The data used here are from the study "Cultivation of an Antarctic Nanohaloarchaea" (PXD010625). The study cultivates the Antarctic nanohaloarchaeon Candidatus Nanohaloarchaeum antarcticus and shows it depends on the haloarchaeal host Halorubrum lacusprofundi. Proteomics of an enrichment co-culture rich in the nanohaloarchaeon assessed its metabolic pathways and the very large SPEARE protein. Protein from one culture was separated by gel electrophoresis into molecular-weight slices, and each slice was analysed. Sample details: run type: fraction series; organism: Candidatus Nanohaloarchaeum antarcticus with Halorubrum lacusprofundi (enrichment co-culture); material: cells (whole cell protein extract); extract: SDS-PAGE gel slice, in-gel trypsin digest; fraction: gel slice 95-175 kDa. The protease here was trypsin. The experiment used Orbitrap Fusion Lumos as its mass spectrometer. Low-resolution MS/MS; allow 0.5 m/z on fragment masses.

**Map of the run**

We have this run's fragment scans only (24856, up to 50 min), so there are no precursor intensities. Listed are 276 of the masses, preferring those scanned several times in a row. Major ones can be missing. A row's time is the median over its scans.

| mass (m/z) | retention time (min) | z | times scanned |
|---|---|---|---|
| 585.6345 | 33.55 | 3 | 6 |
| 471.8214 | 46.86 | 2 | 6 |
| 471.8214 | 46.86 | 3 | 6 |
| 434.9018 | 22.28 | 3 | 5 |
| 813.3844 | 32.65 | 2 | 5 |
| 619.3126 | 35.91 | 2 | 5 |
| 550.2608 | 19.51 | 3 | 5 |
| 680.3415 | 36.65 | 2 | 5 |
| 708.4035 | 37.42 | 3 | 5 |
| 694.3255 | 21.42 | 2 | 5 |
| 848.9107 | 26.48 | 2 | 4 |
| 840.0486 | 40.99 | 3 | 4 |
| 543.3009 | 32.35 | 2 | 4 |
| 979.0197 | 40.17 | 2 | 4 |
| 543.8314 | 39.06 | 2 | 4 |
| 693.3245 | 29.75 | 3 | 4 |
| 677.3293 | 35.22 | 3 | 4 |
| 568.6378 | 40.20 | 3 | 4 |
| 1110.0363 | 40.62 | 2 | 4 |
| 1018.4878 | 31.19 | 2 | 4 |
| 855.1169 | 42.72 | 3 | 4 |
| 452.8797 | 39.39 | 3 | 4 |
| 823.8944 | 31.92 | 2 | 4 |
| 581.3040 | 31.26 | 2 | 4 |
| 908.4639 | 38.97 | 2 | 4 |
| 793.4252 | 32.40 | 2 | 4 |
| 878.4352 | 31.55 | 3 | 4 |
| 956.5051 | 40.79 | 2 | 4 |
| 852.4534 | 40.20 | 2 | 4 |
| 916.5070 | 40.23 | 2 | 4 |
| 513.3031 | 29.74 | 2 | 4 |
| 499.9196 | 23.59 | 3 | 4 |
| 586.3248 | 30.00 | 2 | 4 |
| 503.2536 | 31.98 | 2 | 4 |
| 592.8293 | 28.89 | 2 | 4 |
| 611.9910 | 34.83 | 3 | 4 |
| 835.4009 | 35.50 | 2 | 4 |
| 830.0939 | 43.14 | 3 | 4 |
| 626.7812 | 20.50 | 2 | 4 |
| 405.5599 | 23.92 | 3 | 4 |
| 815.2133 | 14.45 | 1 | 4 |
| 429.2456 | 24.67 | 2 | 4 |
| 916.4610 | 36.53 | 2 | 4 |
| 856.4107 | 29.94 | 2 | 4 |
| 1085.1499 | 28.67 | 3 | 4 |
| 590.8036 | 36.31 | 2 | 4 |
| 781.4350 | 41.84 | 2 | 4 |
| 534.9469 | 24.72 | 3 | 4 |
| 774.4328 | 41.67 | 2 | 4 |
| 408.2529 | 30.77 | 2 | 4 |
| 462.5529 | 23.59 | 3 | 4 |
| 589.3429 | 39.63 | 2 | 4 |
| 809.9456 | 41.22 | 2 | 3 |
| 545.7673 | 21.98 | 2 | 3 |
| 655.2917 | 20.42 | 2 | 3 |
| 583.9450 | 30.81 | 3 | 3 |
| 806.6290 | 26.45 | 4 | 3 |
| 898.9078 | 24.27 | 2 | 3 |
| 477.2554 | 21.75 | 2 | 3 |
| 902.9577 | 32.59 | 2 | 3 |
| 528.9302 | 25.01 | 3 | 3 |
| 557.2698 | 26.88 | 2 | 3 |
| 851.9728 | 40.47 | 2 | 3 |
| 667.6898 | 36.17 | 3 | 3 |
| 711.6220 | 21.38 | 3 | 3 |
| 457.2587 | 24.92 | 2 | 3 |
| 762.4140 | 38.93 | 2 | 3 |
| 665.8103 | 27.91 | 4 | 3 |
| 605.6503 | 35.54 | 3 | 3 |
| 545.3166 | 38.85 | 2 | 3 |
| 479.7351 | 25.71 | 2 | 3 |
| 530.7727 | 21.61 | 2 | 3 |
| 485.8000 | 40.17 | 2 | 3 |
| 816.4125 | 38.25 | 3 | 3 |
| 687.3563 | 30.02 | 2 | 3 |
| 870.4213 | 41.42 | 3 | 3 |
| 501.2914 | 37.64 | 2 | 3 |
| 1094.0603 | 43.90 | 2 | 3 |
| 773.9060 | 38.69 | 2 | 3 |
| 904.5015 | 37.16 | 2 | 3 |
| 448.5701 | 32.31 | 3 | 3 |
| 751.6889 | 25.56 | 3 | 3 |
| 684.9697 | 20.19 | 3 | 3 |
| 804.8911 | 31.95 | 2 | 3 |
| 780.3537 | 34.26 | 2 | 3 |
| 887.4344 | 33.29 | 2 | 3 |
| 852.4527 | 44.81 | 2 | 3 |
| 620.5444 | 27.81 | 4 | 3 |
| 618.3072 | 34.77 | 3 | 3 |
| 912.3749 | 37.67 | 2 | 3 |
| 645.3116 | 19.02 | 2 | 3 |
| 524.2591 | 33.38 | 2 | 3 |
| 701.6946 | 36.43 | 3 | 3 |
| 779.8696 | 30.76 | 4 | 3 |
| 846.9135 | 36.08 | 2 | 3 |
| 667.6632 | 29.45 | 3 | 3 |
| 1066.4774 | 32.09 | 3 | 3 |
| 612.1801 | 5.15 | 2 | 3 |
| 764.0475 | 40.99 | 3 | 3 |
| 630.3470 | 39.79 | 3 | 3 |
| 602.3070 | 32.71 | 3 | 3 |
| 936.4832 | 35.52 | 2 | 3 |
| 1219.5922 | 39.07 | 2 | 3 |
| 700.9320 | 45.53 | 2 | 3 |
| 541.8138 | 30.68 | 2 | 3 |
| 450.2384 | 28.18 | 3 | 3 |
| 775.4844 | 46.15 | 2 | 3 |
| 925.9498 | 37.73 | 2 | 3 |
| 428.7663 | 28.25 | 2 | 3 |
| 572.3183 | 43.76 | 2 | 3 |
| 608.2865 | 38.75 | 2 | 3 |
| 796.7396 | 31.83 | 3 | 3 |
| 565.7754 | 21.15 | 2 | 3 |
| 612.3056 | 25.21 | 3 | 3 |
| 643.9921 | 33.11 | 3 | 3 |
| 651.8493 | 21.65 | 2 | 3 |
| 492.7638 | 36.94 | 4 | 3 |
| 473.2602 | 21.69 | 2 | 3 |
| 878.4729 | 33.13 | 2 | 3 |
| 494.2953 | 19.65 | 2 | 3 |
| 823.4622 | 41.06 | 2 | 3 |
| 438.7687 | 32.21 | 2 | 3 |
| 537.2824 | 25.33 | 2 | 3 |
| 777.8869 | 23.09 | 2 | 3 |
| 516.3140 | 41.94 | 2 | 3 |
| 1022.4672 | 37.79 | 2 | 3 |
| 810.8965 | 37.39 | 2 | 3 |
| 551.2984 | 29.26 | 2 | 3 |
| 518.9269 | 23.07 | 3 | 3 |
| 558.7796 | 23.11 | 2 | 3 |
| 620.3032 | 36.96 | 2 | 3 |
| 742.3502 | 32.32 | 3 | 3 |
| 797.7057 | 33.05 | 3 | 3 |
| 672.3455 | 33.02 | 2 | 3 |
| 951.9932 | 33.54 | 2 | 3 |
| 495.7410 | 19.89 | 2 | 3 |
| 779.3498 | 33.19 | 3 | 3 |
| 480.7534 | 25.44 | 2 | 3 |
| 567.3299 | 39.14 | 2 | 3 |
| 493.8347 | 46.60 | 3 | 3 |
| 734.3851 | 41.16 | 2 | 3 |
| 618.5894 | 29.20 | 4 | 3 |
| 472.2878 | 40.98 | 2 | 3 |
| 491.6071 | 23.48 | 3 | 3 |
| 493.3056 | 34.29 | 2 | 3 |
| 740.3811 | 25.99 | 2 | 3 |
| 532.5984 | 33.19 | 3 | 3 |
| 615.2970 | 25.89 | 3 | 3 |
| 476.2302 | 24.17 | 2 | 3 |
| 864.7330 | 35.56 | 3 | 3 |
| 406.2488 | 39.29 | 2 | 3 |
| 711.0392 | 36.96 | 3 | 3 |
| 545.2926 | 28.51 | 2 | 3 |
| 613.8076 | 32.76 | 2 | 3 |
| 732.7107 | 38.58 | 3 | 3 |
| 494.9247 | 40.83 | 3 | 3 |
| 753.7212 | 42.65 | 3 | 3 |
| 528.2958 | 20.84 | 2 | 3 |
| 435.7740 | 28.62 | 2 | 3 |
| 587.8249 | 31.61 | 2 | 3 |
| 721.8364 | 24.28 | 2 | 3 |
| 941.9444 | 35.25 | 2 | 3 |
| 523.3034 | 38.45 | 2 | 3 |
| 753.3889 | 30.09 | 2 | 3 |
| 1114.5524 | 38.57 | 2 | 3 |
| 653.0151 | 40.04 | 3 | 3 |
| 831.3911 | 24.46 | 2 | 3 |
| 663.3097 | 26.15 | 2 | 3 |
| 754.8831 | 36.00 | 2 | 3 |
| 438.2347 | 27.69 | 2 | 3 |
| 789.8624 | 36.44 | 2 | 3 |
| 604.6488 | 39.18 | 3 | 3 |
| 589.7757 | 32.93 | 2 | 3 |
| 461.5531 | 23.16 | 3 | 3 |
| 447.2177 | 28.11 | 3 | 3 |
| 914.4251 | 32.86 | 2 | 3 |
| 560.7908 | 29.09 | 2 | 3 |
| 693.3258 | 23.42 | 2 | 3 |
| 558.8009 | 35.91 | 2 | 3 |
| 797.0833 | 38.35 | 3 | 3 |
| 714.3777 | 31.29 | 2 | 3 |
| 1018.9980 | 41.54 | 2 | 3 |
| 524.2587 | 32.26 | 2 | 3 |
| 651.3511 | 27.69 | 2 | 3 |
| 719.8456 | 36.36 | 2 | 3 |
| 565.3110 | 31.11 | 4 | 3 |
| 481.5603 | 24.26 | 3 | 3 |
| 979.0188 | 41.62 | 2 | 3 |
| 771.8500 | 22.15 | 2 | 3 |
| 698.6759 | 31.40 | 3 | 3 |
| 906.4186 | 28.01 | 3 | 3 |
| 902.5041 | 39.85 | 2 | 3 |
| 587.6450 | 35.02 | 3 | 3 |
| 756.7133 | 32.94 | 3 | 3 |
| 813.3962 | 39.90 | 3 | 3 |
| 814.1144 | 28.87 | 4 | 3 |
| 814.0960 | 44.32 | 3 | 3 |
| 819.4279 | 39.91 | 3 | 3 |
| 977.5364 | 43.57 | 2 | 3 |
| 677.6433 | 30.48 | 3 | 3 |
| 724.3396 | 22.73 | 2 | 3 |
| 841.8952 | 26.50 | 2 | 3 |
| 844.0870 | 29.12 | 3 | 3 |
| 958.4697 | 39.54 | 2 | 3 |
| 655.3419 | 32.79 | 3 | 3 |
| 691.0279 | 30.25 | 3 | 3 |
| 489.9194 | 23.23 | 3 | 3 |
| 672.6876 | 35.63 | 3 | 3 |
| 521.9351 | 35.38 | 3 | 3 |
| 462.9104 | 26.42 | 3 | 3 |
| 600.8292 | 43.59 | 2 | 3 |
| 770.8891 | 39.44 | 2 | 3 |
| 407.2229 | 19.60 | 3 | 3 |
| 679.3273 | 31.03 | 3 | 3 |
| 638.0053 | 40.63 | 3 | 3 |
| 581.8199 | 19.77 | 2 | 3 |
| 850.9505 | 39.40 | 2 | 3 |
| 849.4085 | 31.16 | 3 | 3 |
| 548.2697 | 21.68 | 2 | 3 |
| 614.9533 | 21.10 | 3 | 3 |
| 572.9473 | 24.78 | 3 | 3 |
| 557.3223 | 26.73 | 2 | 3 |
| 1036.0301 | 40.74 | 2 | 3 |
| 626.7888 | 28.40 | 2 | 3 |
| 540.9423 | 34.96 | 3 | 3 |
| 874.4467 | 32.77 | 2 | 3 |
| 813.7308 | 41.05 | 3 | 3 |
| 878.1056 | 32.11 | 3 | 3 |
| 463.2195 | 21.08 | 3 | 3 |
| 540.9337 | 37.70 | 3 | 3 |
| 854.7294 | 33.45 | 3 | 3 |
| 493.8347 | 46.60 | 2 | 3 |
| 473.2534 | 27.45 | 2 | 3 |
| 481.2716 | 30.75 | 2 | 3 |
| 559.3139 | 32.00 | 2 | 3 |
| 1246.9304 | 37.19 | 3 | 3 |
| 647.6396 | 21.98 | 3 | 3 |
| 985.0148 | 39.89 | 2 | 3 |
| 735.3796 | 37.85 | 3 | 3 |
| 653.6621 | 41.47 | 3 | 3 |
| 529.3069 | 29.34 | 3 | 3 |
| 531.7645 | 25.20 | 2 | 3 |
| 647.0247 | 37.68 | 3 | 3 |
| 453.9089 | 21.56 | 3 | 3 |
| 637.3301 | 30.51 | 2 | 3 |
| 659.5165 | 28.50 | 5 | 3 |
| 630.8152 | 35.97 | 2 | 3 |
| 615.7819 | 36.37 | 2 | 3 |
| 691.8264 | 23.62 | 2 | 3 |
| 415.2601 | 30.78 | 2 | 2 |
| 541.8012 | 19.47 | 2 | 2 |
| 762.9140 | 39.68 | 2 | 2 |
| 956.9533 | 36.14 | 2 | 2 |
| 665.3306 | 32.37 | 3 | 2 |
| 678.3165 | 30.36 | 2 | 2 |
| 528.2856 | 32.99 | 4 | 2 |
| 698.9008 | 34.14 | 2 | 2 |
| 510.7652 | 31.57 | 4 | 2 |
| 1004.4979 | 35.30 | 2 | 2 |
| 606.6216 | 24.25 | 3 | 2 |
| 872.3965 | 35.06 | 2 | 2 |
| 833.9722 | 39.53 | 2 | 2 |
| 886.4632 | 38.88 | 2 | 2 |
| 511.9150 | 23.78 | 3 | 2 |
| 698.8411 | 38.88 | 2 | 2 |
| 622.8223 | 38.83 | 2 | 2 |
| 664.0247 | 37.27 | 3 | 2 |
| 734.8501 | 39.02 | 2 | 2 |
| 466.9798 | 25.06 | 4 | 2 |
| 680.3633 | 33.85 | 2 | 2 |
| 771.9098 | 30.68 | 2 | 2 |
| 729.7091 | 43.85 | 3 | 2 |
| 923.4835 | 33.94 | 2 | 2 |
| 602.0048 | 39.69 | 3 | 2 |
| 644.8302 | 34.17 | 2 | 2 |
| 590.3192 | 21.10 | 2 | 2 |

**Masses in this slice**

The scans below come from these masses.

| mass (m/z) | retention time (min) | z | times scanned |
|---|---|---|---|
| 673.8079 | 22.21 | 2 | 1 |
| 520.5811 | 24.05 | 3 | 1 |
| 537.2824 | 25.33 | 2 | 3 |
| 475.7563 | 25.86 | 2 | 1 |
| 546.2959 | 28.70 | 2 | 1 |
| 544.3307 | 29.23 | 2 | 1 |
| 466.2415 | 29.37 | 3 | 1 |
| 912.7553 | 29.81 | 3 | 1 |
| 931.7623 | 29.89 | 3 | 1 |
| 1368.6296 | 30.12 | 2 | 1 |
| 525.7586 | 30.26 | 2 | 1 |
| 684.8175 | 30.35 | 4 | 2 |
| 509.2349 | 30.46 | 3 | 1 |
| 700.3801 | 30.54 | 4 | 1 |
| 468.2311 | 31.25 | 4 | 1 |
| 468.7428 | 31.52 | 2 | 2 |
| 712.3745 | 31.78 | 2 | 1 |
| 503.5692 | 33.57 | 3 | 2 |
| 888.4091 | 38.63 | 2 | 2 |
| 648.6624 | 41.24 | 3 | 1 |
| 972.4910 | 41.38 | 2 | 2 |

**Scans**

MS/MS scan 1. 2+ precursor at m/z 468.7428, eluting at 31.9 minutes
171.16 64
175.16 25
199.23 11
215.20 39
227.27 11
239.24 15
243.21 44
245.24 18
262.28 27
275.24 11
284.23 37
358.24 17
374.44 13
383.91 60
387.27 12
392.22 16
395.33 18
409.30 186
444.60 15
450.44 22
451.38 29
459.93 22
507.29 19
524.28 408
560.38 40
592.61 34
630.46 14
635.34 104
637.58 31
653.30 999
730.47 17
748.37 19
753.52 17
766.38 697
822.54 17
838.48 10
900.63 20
Proposed sequence: GLIEDFSR
How sure: almost certain
Alternative assignments: none close
Ion assignments: 171.16 = b_2, 175.16 = y_1, 262.28 = y_2, 284.23 = b_3, 383.91 = y_6++, 409.30 = y_3, 459.93 = precursor-H2O++, 524.28 = y_4, 635.34 = y_5-H2O, 653.30 = y_5, 766.38 = y_6

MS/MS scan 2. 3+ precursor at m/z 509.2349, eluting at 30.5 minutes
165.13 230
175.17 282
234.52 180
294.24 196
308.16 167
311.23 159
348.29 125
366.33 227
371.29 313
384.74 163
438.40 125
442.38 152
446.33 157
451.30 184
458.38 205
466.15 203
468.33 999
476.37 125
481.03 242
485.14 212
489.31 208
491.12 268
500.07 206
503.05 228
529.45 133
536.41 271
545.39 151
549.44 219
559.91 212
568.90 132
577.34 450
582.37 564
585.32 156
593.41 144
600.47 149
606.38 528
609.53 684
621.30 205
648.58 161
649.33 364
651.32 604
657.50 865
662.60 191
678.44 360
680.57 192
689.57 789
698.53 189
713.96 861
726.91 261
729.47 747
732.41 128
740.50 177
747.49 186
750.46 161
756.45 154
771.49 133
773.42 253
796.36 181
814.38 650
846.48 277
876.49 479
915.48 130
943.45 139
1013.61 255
Proposed sequence: FC[+57.0215]GM[+15.9949]HFFNPPVR selected as M+1
How sure: almost certain
Alternative assignments: none close
Ion assignments: 175.17 = y_1, 308.16 = b_2, 371.29 = y_3, 451.30 = y_4-NH3, 468.33 = y_4, 503.05 = precursor-H2O+++, 529.45 = b_8++, 568.90 = b_9-H2O++, 582.37 = y_5, 609.53 = y_10++, 621.30 = a_5, 649.33 = b_5, 689.57 = y_11++, 729.47 = y_6, 796.36 = b_6, 876.49 = y_7, 943.45 = b_7, 1013.61 = y_8

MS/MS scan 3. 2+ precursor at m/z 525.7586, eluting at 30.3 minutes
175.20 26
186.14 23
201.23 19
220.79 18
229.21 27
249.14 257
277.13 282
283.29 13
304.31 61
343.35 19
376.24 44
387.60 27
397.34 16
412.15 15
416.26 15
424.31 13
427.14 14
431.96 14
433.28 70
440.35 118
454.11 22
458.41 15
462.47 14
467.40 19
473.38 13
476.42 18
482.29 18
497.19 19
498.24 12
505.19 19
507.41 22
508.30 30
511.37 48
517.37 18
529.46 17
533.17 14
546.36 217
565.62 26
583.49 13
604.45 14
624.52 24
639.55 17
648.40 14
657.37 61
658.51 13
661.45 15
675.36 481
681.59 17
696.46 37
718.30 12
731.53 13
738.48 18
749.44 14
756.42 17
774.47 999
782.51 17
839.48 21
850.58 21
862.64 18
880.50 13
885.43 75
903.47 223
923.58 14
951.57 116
Proposed sequence: FEVELEER
How sure: almost certain
Alternative assignments: none close
Ion assignments: 175.20 = y_1, 249.14 = a_2, 277.13 = b_2, 304.31 = y_2, 376.24 = b_3, 433.28 = y_3, 546.36 = y_4, 657.37 = y_5-H2O, 658.51 = y_5-H2O M+1, 675.36 = y_5, 774.47 = y_6, 885.43 = y_7-H2O, 903.47 = y_7

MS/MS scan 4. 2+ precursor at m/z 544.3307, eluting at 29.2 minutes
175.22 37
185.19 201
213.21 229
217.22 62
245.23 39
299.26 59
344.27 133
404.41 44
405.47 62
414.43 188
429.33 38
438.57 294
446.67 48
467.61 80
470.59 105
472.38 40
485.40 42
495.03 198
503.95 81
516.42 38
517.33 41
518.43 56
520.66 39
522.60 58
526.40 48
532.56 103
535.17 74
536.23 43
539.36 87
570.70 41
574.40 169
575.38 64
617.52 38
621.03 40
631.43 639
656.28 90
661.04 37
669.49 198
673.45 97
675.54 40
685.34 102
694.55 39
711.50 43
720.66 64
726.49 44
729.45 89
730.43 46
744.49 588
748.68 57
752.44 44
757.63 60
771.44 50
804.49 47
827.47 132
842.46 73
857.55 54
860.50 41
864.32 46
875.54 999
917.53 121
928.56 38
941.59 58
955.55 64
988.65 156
Proposed sequence: VLMIGGLKEK
How sure: almost certain
Alternative assignments: none close
Ion assignments: 185.19 = a_2, 213.21 = b_2, 344.27 = b_3, 404.41 = y_3, 429.33 = a_4, 438.57 = y_8++, 495.03 = y_9++, 517.33 = y_4, 574.40 = y_5, 575.38 = y_5 M+1, 631.43 = y_6, 726.49 = y_7-H2O, 744.49 = y_7, 857.55 = y_8-H2O, 875.54 = y_8, 941.59 = b_9, 988.65 = y_9

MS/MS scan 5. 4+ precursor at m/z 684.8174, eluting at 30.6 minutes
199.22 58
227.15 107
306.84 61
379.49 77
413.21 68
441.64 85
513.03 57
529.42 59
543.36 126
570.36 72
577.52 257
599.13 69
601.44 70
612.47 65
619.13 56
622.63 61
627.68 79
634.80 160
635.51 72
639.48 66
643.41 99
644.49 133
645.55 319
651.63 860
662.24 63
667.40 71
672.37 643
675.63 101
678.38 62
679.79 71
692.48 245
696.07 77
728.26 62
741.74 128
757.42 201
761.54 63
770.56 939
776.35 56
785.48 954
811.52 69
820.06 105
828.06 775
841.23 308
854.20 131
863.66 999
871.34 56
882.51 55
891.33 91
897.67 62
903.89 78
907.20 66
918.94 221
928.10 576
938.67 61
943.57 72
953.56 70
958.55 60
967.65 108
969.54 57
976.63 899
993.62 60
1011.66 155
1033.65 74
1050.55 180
Proposed sequence: ATRVDELPEADGVDDEGREYWTGR
How sure: almost certain
Alternative assignments: none close
Ion assignments: 543.36 = b_5, 577.52 = y_9++, 634.80 = y_10++, 644.49 = a_6, 651.63 = y_17+++, 672.37 = b_6, 692.48 = y_11++, 741.74 = y_12++, 757.42 = a_7, 770.56 = y_13++, 785.48 = b_7, 811.52 = y_6, 828.06 = y_14++, 863.66 = y_15++, 882.51 = b_8, 918.94 = y_16-H2O++, 928.10 = y_16++, 967.65 = y_7 or y_17-H2O++, 976.63 = y_17++, 993.62 = b_9-H2O, 1011.66 = b_9

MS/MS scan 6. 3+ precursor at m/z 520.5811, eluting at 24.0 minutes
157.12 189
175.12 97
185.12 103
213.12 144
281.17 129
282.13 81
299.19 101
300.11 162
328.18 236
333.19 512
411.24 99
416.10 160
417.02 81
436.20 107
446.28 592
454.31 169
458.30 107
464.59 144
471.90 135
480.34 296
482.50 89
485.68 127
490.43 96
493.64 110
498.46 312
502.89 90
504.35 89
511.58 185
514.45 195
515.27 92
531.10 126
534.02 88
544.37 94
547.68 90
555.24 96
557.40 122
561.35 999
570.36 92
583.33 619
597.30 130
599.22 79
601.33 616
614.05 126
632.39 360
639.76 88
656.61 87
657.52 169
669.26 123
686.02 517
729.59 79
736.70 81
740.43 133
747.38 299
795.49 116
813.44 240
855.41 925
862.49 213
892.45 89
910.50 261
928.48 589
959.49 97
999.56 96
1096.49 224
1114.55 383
Proposed sequence: ESRVEPDDADLSAR
How sure: almost certain
Alternative assignments: none close
Ion assignments: 157.12 = y_1-H2O, 175.12 = y_1, 281.17 = y_5++, 333.19 = y_3, 446.28 = y_4, 454.31 = b_4-H2O, 480.34 = y_9++, 544.37 = y_5-NH3, 561.35 = y_5, 583.33 = b_5-H2O, 601.33 = b_5, 632.39 = y_6, 729.59 = y_7-H2O, 747.38 = y_7, 813.44 = b_7, 862.49 = y_8, 928.48 = b_8, 959.49 = y_9, 999.56 = b_9, 1096.49 = b_10-H2O, 1114.55 = b_10

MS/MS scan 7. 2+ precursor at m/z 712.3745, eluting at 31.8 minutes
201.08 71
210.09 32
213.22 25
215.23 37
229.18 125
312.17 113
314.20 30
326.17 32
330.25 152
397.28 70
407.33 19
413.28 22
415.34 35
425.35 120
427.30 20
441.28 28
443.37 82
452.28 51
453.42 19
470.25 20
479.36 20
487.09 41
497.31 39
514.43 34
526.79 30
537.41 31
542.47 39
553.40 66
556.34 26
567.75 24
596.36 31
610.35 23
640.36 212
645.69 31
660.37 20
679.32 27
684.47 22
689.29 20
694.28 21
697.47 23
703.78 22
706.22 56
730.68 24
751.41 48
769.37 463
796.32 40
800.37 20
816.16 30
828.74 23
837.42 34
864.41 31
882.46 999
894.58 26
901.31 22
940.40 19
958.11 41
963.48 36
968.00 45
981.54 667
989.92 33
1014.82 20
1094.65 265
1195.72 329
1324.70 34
Proposed sequence: VETLVLESTYGGR
How sure: almost certain
Alternative assignments: none close
Ion assignments: 215.23 = y_2-NH3, 229.18 = b_2, 312.17 = b_3-H2O, 330.25 = b_3, 415.34 = a_4, 425.35 = b_4-H2O, 443.37 = b_4, 452.28 = y_4, 453.42 = y_4 M+1, 514.43 = a_5, 542.47 = b_5, 553.40 = y_5, 640.36 = y_6, 751.41 = y_7-H2O, 769.37 = y_7, 864.41 = y_8-H2O, 882.46 = y_8, 963.48 = y_9-H2O, 981.54 = y_9, 1094.65 = y_10, 1195.72 = y_11, 1324.70 = y_12

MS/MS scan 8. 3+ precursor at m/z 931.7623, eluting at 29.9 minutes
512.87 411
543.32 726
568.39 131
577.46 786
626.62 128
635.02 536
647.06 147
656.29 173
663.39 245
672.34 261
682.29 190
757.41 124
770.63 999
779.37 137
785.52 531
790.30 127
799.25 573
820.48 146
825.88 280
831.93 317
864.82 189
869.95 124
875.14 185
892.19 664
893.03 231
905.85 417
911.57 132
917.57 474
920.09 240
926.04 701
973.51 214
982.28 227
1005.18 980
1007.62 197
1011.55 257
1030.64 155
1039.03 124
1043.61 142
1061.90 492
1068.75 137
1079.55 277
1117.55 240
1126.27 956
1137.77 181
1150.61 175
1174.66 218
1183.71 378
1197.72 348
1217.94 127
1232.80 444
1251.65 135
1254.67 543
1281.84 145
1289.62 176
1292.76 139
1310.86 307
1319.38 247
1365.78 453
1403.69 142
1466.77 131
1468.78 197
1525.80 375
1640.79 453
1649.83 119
Proposed sequence: ATRVDELPEAD[+57.0215]GVDDEGREYWTGR
How sure: less likely
Alternative assignments: ATRVDELPEADGVD[+57.0215]DEGREYWTGR - less likely; ATRVDELPEADGVDD[+57.0215]EGREYWTGR - less likely
Ion assignments, taking the likeliest candidate: 512.87 = y_8++, 543.32 = b_5, 577.46 = y_9++, 635.02 = y_10++, 656.29 = b_12++, 672.34 = b_6, 682.29 = y_5, 770.63 = y_13++, 785.52 = b_7, 892.19 = y_15++, 926.04 = precursor-H2O+++, 1005.18 = y_17++, 1007.62 = y_8-NH3, 1011.55 = b_9, 1061.90 = y_18++, 1126.27 = y_19++, 1174.66 = y_20-H2O++, 1183.71 = y_20++, 1251.65 = y_10-NH3, 1254.67 = b_11, 1281.84 = b_22++, 1525.80 = b_14, 1640.79 = b_15

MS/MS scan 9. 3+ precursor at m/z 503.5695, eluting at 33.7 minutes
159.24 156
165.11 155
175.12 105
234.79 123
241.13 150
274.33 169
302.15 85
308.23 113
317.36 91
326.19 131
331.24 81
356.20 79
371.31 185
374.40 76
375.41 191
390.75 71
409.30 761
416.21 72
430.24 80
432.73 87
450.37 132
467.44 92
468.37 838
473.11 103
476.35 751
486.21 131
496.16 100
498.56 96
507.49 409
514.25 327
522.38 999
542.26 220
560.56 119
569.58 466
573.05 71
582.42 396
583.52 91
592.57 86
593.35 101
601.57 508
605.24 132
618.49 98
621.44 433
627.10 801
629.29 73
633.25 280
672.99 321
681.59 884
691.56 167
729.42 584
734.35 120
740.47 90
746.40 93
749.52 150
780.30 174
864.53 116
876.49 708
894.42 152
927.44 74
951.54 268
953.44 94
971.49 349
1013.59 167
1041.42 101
Proposed sequence: FC[+57.0215]GMHFFNPPVR
How sure: almost certain
Alternative assignments: none close
Ion assignments: 175.12 = y_1, 234.79 = y_4++, 274.33 = y_2, 308.23 = b_2, 317.36 = b_5++, 356.20 = y_6-H2O++, 371.31 = y_3, 390.75 = b_6++, 450.37 = y_4-H2O, 468.37 = y_4, 496.16 = b_4, 507.49 = y_8++, 569.58 = b_9++, 573.05 = y_9++, 582.42 = y_5, 583.52 = y_5 M+1, 601.57 = y_10++, 605.24 = a_5, 618.49 = b_10++, 633.25 = b_5, 681.59 = y_11++, 729.42 = y_6, 780.30 = b_6, 876.49 = y_7, 927.44 = b_7, 1013.59 = y_8, 1041.42 = b_8

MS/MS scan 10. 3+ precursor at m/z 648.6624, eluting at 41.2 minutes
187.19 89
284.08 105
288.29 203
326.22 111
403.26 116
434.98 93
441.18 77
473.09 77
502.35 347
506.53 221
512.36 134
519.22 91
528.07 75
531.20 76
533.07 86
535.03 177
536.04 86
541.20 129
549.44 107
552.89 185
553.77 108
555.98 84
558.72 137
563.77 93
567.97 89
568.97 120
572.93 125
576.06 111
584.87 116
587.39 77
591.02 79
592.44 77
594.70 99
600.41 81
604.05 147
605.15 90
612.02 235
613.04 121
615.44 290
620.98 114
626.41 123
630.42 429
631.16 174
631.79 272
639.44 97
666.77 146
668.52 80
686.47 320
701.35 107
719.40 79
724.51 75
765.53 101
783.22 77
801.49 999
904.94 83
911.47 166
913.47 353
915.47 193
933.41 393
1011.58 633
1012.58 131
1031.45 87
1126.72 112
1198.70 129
Proposed sequence: TLAENTGMDPIDALVDLR
How sure: almost certain
Alternative assignments: none close
Ion assignments: 187.19 = a_2, 288.29 = y_2, 403.26 = y_3, 502.35 = y_4, 506.53 = y_9++, 615.44 = y_5, 668.52 = y_6-H2O, 686.47 = y_6, 765.53 = y_14++, 801.49 = y_7, 915.47 = b_9-H2O, 933.41 = b_9, 1011.58 = y_9, 1012.58 = y_9 M+1, 1126.72 = y_10

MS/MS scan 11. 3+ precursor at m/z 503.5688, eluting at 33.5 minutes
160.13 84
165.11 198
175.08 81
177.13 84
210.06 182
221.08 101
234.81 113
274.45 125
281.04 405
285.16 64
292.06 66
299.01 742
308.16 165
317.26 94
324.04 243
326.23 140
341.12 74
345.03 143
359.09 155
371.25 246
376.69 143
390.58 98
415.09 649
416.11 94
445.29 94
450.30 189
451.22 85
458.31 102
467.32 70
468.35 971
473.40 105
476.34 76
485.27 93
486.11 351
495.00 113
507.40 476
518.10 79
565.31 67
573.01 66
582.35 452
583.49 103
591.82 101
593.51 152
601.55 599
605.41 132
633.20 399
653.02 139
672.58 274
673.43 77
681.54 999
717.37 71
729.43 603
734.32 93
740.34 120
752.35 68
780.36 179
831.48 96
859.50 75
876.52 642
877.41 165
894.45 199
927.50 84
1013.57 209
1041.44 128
Same precursor as scan 9 and at about the same time. Recurring here: that scan's y_5, y_6, y_7, y_8, y_8++, y_9++, y_10++ and y_11++.
Proposed sequence: FC[+57.0215]GMHFFNPPVR
How sure: almost certain
Alternative assignments: none close
Ion assignments: 175.08 = y_1, 234.81 = y_4++, 308.16 = b_2, 317.26 = b_5++, 371.25 = y_3, 390.58 = b_6++, 450.30 = y_4-H2O, 468.35 = y_4, 507.40 = y_8++, 565.31 = y_5-NH3, 573.01 = y_9++, 582.35 = y_5, 583.49 = y_5 M+1, 601.55 = y_10++, 633.20 = b_5, 681.54 = y_11++, 729.43 = y_6, 752.35 = a_6, 780.36 = b_6, 859.50 = y_7-NH3, 876.52 = y_7, 877.41 = y_7 M+1, 927.50 = b_7, 1013.57 = y_8, 1041.44 = b_8

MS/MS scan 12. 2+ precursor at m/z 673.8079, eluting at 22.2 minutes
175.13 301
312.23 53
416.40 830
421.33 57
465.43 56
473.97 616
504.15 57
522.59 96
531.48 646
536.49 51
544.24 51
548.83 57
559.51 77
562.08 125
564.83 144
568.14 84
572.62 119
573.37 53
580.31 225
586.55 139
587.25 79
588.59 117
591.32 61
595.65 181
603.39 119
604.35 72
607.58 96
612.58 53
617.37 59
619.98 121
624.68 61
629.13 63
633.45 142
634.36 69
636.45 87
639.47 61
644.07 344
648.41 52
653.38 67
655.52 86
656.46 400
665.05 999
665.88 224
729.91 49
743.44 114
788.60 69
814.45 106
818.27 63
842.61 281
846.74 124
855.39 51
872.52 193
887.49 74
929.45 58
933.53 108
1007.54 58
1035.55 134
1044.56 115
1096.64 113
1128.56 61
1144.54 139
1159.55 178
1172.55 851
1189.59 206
Proposed sequence: GLDDDAREYHR
How sure: almost certain
Alternative assignments: none close
Ion assignments: 175.13 = y_1, 312.23 = y_2, 416.40 = y_6++, 473.97 = y_7++, 531.48 = y_8++, 636.45 = y_10-H2O++, 665.05 = precursor-H2O++, 743.44 = b_7, 814.45 = y_6-NH3, 855.39 = b_8-NH3, 872.52 = b_8, 929.45 = y_7-NH3, 1007.54 = a_9, 1035.55 = b_9, 1044.56 = y_8-NH3, 1144.54 = a_10, 1159.55 = y_9-NH3, 1172.55 = b_10

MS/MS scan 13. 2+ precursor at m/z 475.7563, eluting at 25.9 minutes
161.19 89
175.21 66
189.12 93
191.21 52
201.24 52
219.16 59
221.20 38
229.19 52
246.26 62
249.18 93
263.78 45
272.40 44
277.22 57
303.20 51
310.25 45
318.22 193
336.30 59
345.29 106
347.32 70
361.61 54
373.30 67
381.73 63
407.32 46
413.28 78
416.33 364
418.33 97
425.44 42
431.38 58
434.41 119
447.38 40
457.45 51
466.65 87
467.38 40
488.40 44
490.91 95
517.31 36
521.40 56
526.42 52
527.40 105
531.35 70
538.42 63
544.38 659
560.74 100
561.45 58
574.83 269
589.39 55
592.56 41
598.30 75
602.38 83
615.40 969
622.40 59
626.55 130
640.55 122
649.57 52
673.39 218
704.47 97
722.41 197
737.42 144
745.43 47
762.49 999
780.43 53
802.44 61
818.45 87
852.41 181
Proposed sequence: STFAQAVAR
How sure: almost certain
Alternative assignments: none close
Ion assignments: 161.19 = a_2, 175.21 = y_1, 189.12 = b_2, 229.19 = y_2-NH3, 246.26 = y_2, 318.22 = b_3-H2O, 336.30 = b_3, 345.29 = y_3, 381.73 = y_7++, 407.32 = b_4, 416.33 = y_4, 466.65 = precursor-H2O++, 517.31 = b_5-H2O, 527.40 = y_5-NH3, 544.38 = y_5, 589.39 = b_6-NH3, 615.40 = y_6, 745.43 = y_7-NH3, 762.49 = y_7

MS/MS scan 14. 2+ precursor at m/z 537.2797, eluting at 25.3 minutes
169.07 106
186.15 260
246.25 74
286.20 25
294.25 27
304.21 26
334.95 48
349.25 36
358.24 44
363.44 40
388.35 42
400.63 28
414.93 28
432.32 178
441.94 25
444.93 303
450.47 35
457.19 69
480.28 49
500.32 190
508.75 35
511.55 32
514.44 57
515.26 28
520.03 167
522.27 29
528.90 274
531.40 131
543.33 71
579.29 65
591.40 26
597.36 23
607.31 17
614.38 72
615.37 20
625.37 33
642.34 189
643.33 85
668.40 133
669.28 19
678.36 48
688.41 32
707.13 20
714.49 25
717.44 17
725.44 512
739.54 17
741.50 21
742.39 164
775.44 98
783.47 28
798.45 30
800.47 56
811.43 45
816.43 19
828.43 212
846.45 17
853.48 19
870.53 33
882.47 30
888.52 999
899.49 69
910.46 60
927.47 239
Proposed sequence: GQYGHVWVK
How sure: almost certain
Alternative assignments: none close
Ion assignments: 169.07 = b_2-NH3, 186.15 = b_2, 246.25 = y_2, 349.25 = b_3, 432.32 = y_3, 444.93 = y_7++, 514.44 = y_4-NH3, 531.40 = y_4, 543.33 = b_5, 614.38 = a_6, 625.37 = b_6-NH3, 642.34 = b_6, 643.33 = b_6 M+1, 668.40 = y_5, 669.28 = y_5 M+1, 725.44 = y_6, 800.47 = a_7, 811.43 = b_7-NH3, 828.43 = b_7, 870.53 = y_7-H2O, 888.52 = y_7, 899.49 = a_8, 910.46 = b_8-NH3, 927.47 = b_8

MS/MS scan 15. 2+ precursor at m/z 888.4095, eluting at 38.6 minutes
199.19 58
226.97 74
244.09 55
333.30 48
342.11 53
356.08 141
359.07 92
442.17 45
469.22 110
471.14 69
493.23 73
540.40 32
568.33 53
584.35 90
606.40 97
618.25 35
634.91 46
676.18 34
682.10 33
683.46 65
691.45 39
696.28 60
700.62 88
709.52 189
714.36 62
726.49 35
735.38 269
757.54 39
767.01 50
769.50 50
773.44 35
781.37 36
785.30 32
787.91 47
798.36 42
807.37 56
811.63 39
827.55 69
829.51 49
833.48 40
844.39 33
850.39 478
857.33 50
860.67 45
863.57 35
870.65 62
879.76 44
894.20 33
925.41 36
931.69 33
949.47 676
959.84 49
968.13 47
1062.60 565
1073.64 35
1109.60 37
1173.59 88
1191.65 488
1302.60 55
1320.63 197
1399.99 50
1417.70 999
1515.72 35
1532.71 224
Proposed sequence: SGVDPEEIVDELC[+57.0215]GTR
How sure: almost certain
Alternative assignments: none close
Ion assignments: 244.09 = b_3, 333.30 = y_3, 359.07 = b_4, 493.23 = y_4, 606.40 = y_5, 696.28 = b_7-H2O, 700.62 = y_12-H2O++, 709.52 = y_12++, 714.36 = b_7, 735.38 = y_6, 767.01 = y_13++, 827.55 = b_8, 833.48 = y_7-NH3, 850.39 = y_7, 949.47 = y_8, 1062.60 = y_9, 1173.59 = y_10-H2O, 1191.65 = y_10, 1302.60 = y_11-H2O, 1320.63 = y_11, 1417.70 = y_12, 1515.72 = y_13-NH3, 1532.71 = y_13

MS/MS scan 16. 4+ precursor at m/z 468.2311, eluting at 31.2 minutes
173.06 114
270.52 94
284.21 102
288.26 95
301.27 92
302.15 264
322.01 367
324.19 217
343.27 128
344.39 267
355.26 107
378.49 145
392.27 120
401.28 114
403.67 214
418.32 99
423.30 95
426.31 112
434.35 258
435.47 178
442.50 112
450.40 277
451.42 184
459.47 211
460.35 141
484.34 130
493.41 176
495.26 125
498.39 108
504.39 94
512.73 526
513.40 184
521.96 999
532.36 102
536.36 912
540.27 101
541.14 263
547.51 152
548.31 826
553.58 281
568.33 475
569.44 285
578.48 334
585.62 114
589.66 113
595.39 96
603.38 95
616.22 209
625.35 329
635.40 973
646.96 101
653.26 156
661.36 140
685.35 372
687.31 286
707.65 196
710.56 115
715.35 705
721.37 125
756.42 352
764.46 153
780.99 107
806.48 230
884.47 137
Proposed sequence: ADHPFFLGTQAHPEFR
How sure: almost certain
Alternative assignments: none close
Ion assignments: 324.19 = b_3, 493.41 = y_8++, 521.96 = y_9++, 540.27 = a_5, 548.31 = y_4, 568.33 = b_5, 578.48 = y_10++, 685.35 = y_5, 687.31 = a_6, 710.56 = b_13++, 715.35 = b_6, 756.42 = y_6, 884.47 = y_7

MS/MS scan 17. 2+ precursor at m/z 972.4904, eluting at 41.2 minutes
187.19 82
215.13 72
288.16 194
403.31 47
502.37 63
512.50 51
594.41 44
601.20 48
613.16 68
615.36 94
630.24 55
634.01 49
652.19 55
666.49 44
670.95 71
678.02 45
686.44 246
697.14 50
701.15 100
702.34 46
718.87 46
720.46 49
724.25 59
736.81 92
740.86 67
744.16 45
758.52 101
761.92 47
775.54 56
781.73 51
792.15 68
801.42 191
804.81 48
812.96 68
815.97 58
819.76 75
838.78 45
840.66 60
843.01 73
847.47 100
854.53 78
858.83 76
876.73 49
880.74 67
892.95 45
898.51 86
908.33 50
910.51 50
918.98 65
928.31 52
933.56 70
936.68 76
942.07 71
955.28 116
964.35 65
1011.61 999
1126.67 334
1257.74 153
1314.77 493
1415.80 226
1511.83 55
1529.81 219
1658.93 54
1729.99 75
Same neutral mass as scan 10, in a different charge state and at about the same time. Recurring here: that scan's b_9, y_2, y_3, y_4, y_5, y_6, y_9 and y_10.
Proposed sequence: TLAENTGMDPIDALVDLR
How sure: almost certain
Alternative assignments: none close
Ion assignments: 187.19 = a_2, 215.13 = b_2, 288.16 = y_2, 403.31 = y_3, 502.37 = y_4, 613.16 = b_6-NH3, 615.36 = y_5, 630.24 = b_6, 686.44 = y_6, 801.42 = y_7 or b_8-NH3, 933.56 = b_9, 1011.61 = y_9, 1126.67 = y_10, 1257.74 = y_11, 1314.77 = y_12, 1415.80 = y_13, 1511.83 = y_14-H2O, 1529.81 = y_14, 1658.93 = y_15, 1729.99 = y_16

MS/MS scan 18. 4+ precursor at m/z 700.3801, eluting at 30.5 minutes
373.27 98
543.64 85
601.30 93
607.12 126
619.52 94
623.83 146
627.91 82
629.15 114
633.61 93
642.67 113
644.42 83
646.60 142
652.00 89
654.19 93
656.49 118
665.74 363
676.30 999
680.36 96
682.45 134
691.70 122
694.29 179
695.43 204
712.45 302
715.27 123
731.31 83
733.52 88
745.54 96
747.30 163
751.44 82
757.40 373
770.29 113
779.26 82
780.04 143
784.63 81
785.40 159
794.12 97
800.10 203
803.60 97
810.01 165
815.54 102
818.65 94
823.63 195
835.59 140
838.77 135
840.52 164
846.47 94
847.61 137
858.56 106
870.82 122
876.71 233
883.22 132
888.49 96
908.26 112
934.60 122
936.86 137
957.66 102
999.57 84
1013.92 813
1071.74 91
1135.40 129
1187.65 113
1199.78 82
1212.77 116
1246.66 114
Proposed sequence: AVGTAEGADPGPVHLNVPFKKPLEPTR selected as M+1
How sure: more likely than not
Alternative assignments: AVGTAEGADPGPVHLN[+0.9840]VPFKKPLEPTR - less likely
Ion assignments, taking the likeliest candidate: 373.27 = y_3, 676.30 = y_18+++, 712.45 = y_6, 757.40 = y_21+++, 770.29 = y_13++, 838.77 = y_14++, 840.52 = y_7, 936.86 = y_16++, 1013.92 = y_18++, 1135.40 = y_21++, 1199.78 = y_22++, 1212.77 = y_10

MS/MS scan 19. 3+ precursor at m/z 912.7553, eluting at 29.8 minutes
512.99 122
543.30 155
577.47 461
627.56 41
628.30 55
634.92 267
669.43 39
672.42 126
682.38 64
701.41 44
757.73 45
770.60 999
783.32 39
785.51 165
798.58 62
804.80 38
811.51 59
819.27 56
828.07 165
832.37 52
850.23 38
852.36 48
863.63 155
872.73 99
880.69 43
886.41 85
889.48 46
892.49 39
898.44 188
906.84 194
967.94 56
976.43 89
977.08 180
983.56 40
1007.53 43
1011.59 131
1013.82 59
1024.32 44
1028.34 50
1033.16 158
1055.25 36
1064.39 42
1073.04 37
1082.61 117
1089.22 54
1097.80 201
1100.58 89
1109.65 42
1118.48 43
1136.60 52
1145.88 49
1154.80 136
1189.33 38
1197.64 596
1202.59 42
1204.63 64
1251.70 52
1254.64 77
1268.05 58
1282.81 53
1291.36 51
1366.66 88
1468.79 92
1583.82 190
Same neutral mass as scan 5, at another charge. Shared peaks include scan 5's b_9, y_6, y_9++, y_10++, y_13++, y_14++, y_15++ and y_17++.
Proposed sequence: ATRVDELPEADGVDDEGREYWTGR
How sure: almost certain
Alternative assignments: none close
Ion assignments: 512.99 = y_8++, 543.30 = b_5, 577.47 = y_9++, 634.92 = y_10++, 672.42 = b_6, 682.38 = y_5, 770.60 = y_13++, 785.51 = b_7, 811.51 = y_6, 828.07 = y_14++, 863.63 = y_15++, 906.84 = precursor-H2O+++, 976.43 = y_17++, 983.56 = a_9, 1007.53 = y_8-NH3, 1011.59 = b_9, 1033.16 = y_18++, 1082.61 = b_10, 1097.80 = y_19++, 1100.58 = b_20-H2O++, 1109.65 = b_20++, 1136.60 = y_9-NH3, 1197.64 = b_11, 1202.59 = b_21++, 1204.63 = y_21++, 1251.70 = y_10-NH3, 1254.64 = b_12, 1282.81 = y_22++, 1366.66 = y_11-NH3, 1468.79 = b_14, 1583.82 = b_15

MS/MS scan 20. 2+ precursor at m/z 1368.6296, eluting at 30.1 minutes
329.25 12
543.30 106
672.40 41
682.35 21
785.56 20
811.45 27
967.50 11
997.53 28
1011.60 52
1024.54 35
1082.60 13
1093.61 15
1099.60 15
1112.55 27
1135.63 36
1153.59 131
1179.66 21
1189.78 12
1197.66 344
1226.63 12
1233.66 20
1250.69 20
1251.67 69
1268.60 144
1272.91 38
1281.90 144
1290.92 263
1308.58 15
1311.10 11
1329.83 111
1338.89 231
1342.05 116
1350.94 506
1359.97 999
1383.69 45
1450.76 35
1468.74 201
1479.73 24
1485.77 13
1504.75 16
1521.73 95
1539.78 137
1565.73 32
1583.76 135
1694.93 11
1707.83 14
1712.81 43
Same neutral mass as scan 19, at another charge and at about the same time. Shared peaks include scan 19's b_7, b_9, b_10, b_11, b_14, b_15, y_5 and y_6.
Proposed sequence: ATRVDELPEADGVDDEGREYWTGR
How sure: almost certain
Alternative assignments: none close
Ion assignments: 329.25 = b_3, 543.30 = b_5, 672.40 = b_6, 682.35 = y_5, 785.56 = b_7, 811.45 = y_6, 967.50 = y_7, 1011.60 = b_9, 1024.54 = y_8, 1082.60 = b_10, 1135.63 = y_9-H2O, 1153.59 = y_9, 1179.66 = b_11-H2O, 1197.66 = b_11, 1250.69 = y_10-H2O, 1251.67 = y_10-NH3, 1268.60 = y_10, 1281.90 = b_23++, 1359.97 = precursor-H2O++, 1383.69 = y_11, 1450.76 = b_14-H2O, 1468.74 = b_14, 1521.73 = y_13-H2O, 1539.78 = y_13, 1565.73 = b_15-H2O, 1583.76 = b_15, 1707.83 = y_15-H2O, 1712.81 = b_16

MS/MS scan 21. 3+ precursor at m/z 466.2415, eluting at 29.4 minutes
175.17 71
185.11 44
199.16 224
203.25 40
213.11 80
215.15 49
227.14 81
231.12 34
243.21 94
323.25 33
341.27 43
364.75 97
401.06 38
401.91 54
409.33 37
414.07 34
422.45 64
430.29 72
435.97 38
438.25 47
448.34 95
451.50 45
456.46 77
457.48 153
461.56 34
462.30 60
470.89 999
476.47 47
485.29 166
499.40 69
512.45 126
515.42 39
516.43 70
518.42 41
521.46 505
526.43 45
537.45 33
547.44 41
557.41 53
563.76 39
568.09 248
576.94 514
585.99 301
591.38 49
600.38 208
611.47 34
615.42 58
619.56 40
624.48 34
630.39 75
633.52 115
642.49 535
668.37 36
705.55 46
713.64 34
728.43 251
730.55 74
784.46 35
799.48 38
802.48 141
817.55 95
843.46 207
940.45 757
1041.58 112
Proposed sequence: LLETPDKDYFR
How sure: almost certain
Alternative assignments: none close
Ion assignments: 175.17 = y_1, 199.16 = a_2, 227.14 = b_2, 243.21 = y_3++, 364.75 = y_5++, 422.45 = y_6++, 470.89 = y_7++, 485.29 = y_3, 512.45 = y_8-H2O++, 521.46 = y_8++, 576.94 = y_9-H2O++, 585.99 = y_9++, 600.38 = y_4, 633.52 = y_10-H2O++, 642.49 = y_10++, 728.43 = y_5, 843.46 = y_6, 940.45 = y_7, 1041.58 = y_8

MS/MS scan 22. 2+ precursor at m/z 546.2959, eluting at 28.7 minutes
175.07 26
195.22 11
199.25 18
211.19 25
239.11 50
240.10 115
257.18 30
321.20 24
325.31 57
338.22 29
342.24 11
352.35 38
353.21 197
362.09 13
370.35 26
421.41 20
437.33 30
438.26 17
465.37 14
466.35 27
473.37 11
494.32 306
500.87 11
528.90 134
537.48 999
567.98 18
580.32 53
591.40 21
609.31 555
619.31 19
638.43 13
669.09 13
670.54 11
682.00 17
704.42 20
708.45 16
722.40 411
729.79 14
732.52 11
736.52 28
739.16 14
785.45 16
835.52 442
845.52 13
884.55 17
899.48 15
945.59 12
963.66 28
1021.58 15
Proposed sequence: QQLIDGVYR
How sure: almost certain
Alternative assignments: none close
Ion assignments: 175.07 = y_1, 239.11 = b_2-H2O, 240.10 = b_2-NH3, 257.18 = b_2, 321.20 = y_2-NH3, 338.22 = y_2, 352.35 = b_3-H2O, 353.21 = b_3-NH3, 370.35 = b_3, 437.33 = y_3, 466.35 = b_4-NH3, 494.32 = y_4, 537.48 = precursor-H2O++, 580.32 = b_5-H2O, 591.40 = y_5-H2O, 609.31 = y_5, 722.40 = y_6, 736.52 = b_7-H2O, 835.52 = y_7, 963.66 = y_8

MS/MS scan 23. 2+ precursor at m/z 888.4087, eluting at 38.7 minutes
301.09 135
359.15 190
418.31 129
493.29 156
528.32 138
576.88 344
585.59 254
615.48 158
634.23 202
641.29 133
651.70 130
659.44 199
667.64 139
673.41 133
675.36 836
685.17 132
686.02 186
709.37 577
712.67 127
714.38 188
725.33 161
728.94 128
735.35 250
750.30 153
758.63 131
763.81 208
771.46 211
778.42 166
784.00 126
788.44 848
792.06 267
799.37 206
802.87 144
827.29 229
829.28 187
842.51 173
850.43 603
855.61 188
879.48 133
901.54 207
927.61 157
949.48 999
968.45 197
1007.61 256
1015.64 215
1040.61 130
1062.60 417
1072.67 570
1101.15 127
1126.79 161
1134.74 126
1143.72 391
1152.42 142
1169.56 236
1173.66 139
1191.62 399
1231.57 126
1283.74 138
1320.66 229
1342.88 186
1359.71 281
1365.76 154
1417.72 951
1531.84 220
The same precursor as scan 15 and at about the same time. The peaks in common include scan 15's y_6, y_7, y_8, y_9, y_10, y_11, y_12 and y_12++.
Proposed sequence: SGVDPEEIVDELC[+57.0215]GTR
How sure: almost certain
Alternative assignments: none close
Ion assignments: 359.15 = b_4, 493.29 = y_4, 709.37 = y_12++, 714.38 = b_7, 735.35 = y_6, 827.29 = b_8, 850.43 = y_7, 879.48 = precursor-H2O++, 949.48 = y_8, 1062.60 = y_9, 1191.62 = y_10, 1283.74 = b_12, 1320.66 = y_11, 1417.72 = y_12

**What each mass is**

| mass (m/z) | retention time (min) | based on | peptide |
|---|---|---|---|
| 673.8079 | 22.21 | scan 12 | GLDDDAREYHR |
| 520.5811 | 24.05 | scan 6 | ESRVEPDDADLSAR |
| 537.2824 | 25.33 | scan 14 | GQYGHVWVK |
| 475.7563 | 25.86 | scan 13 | STFAQAVAR |
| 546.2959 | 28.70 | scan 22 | QQLIDGVYR |
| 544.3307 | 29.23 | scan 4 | VLMIGGLKEK |
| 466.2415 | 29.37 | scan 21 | LLETPDKDYFR |
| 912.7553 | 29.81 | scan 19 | ATRVDELPEADGVDDEGREYWTGR |
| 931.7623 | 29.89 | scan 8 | ATRVDELPEAD[+57.0215]GVDDEGREYWTGR (only a guess) |
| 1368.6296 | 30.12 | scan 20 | ATRVDELPEADGVDDEGREYWTGR |
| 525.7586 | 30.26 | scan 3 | FEVELEER |
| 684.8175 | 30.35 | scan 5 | ATRVDELPEADGVDDEGREYWTGR |
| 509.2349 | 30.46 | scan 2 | FC[+57.0215]GM[+15.9949]HFFNPPVR selected as M+1 |
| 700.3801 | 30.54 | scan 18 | AVGTAEGADPGPVHLNVPFKKPLEPTR selected as M+1 (uncertain) |
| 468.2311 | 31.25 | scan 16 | ADHPFFLGTQAHPEFR |
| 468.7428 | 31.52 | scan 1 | GLIEDFSR |
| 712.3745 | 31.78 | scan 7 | VETLVLESTYGGR |
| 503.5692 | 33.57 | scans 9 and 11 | FC[+57.0215]GMHFFNPPVR |
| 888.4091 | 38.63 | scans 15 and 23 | SGVDPEEIVDELC[+57.0215]GTR |
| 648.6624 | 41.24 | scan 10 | TLAENTGMDPIDALVDLR |
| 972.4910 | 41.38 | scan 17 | TLAENTGMDPIDALVDLR |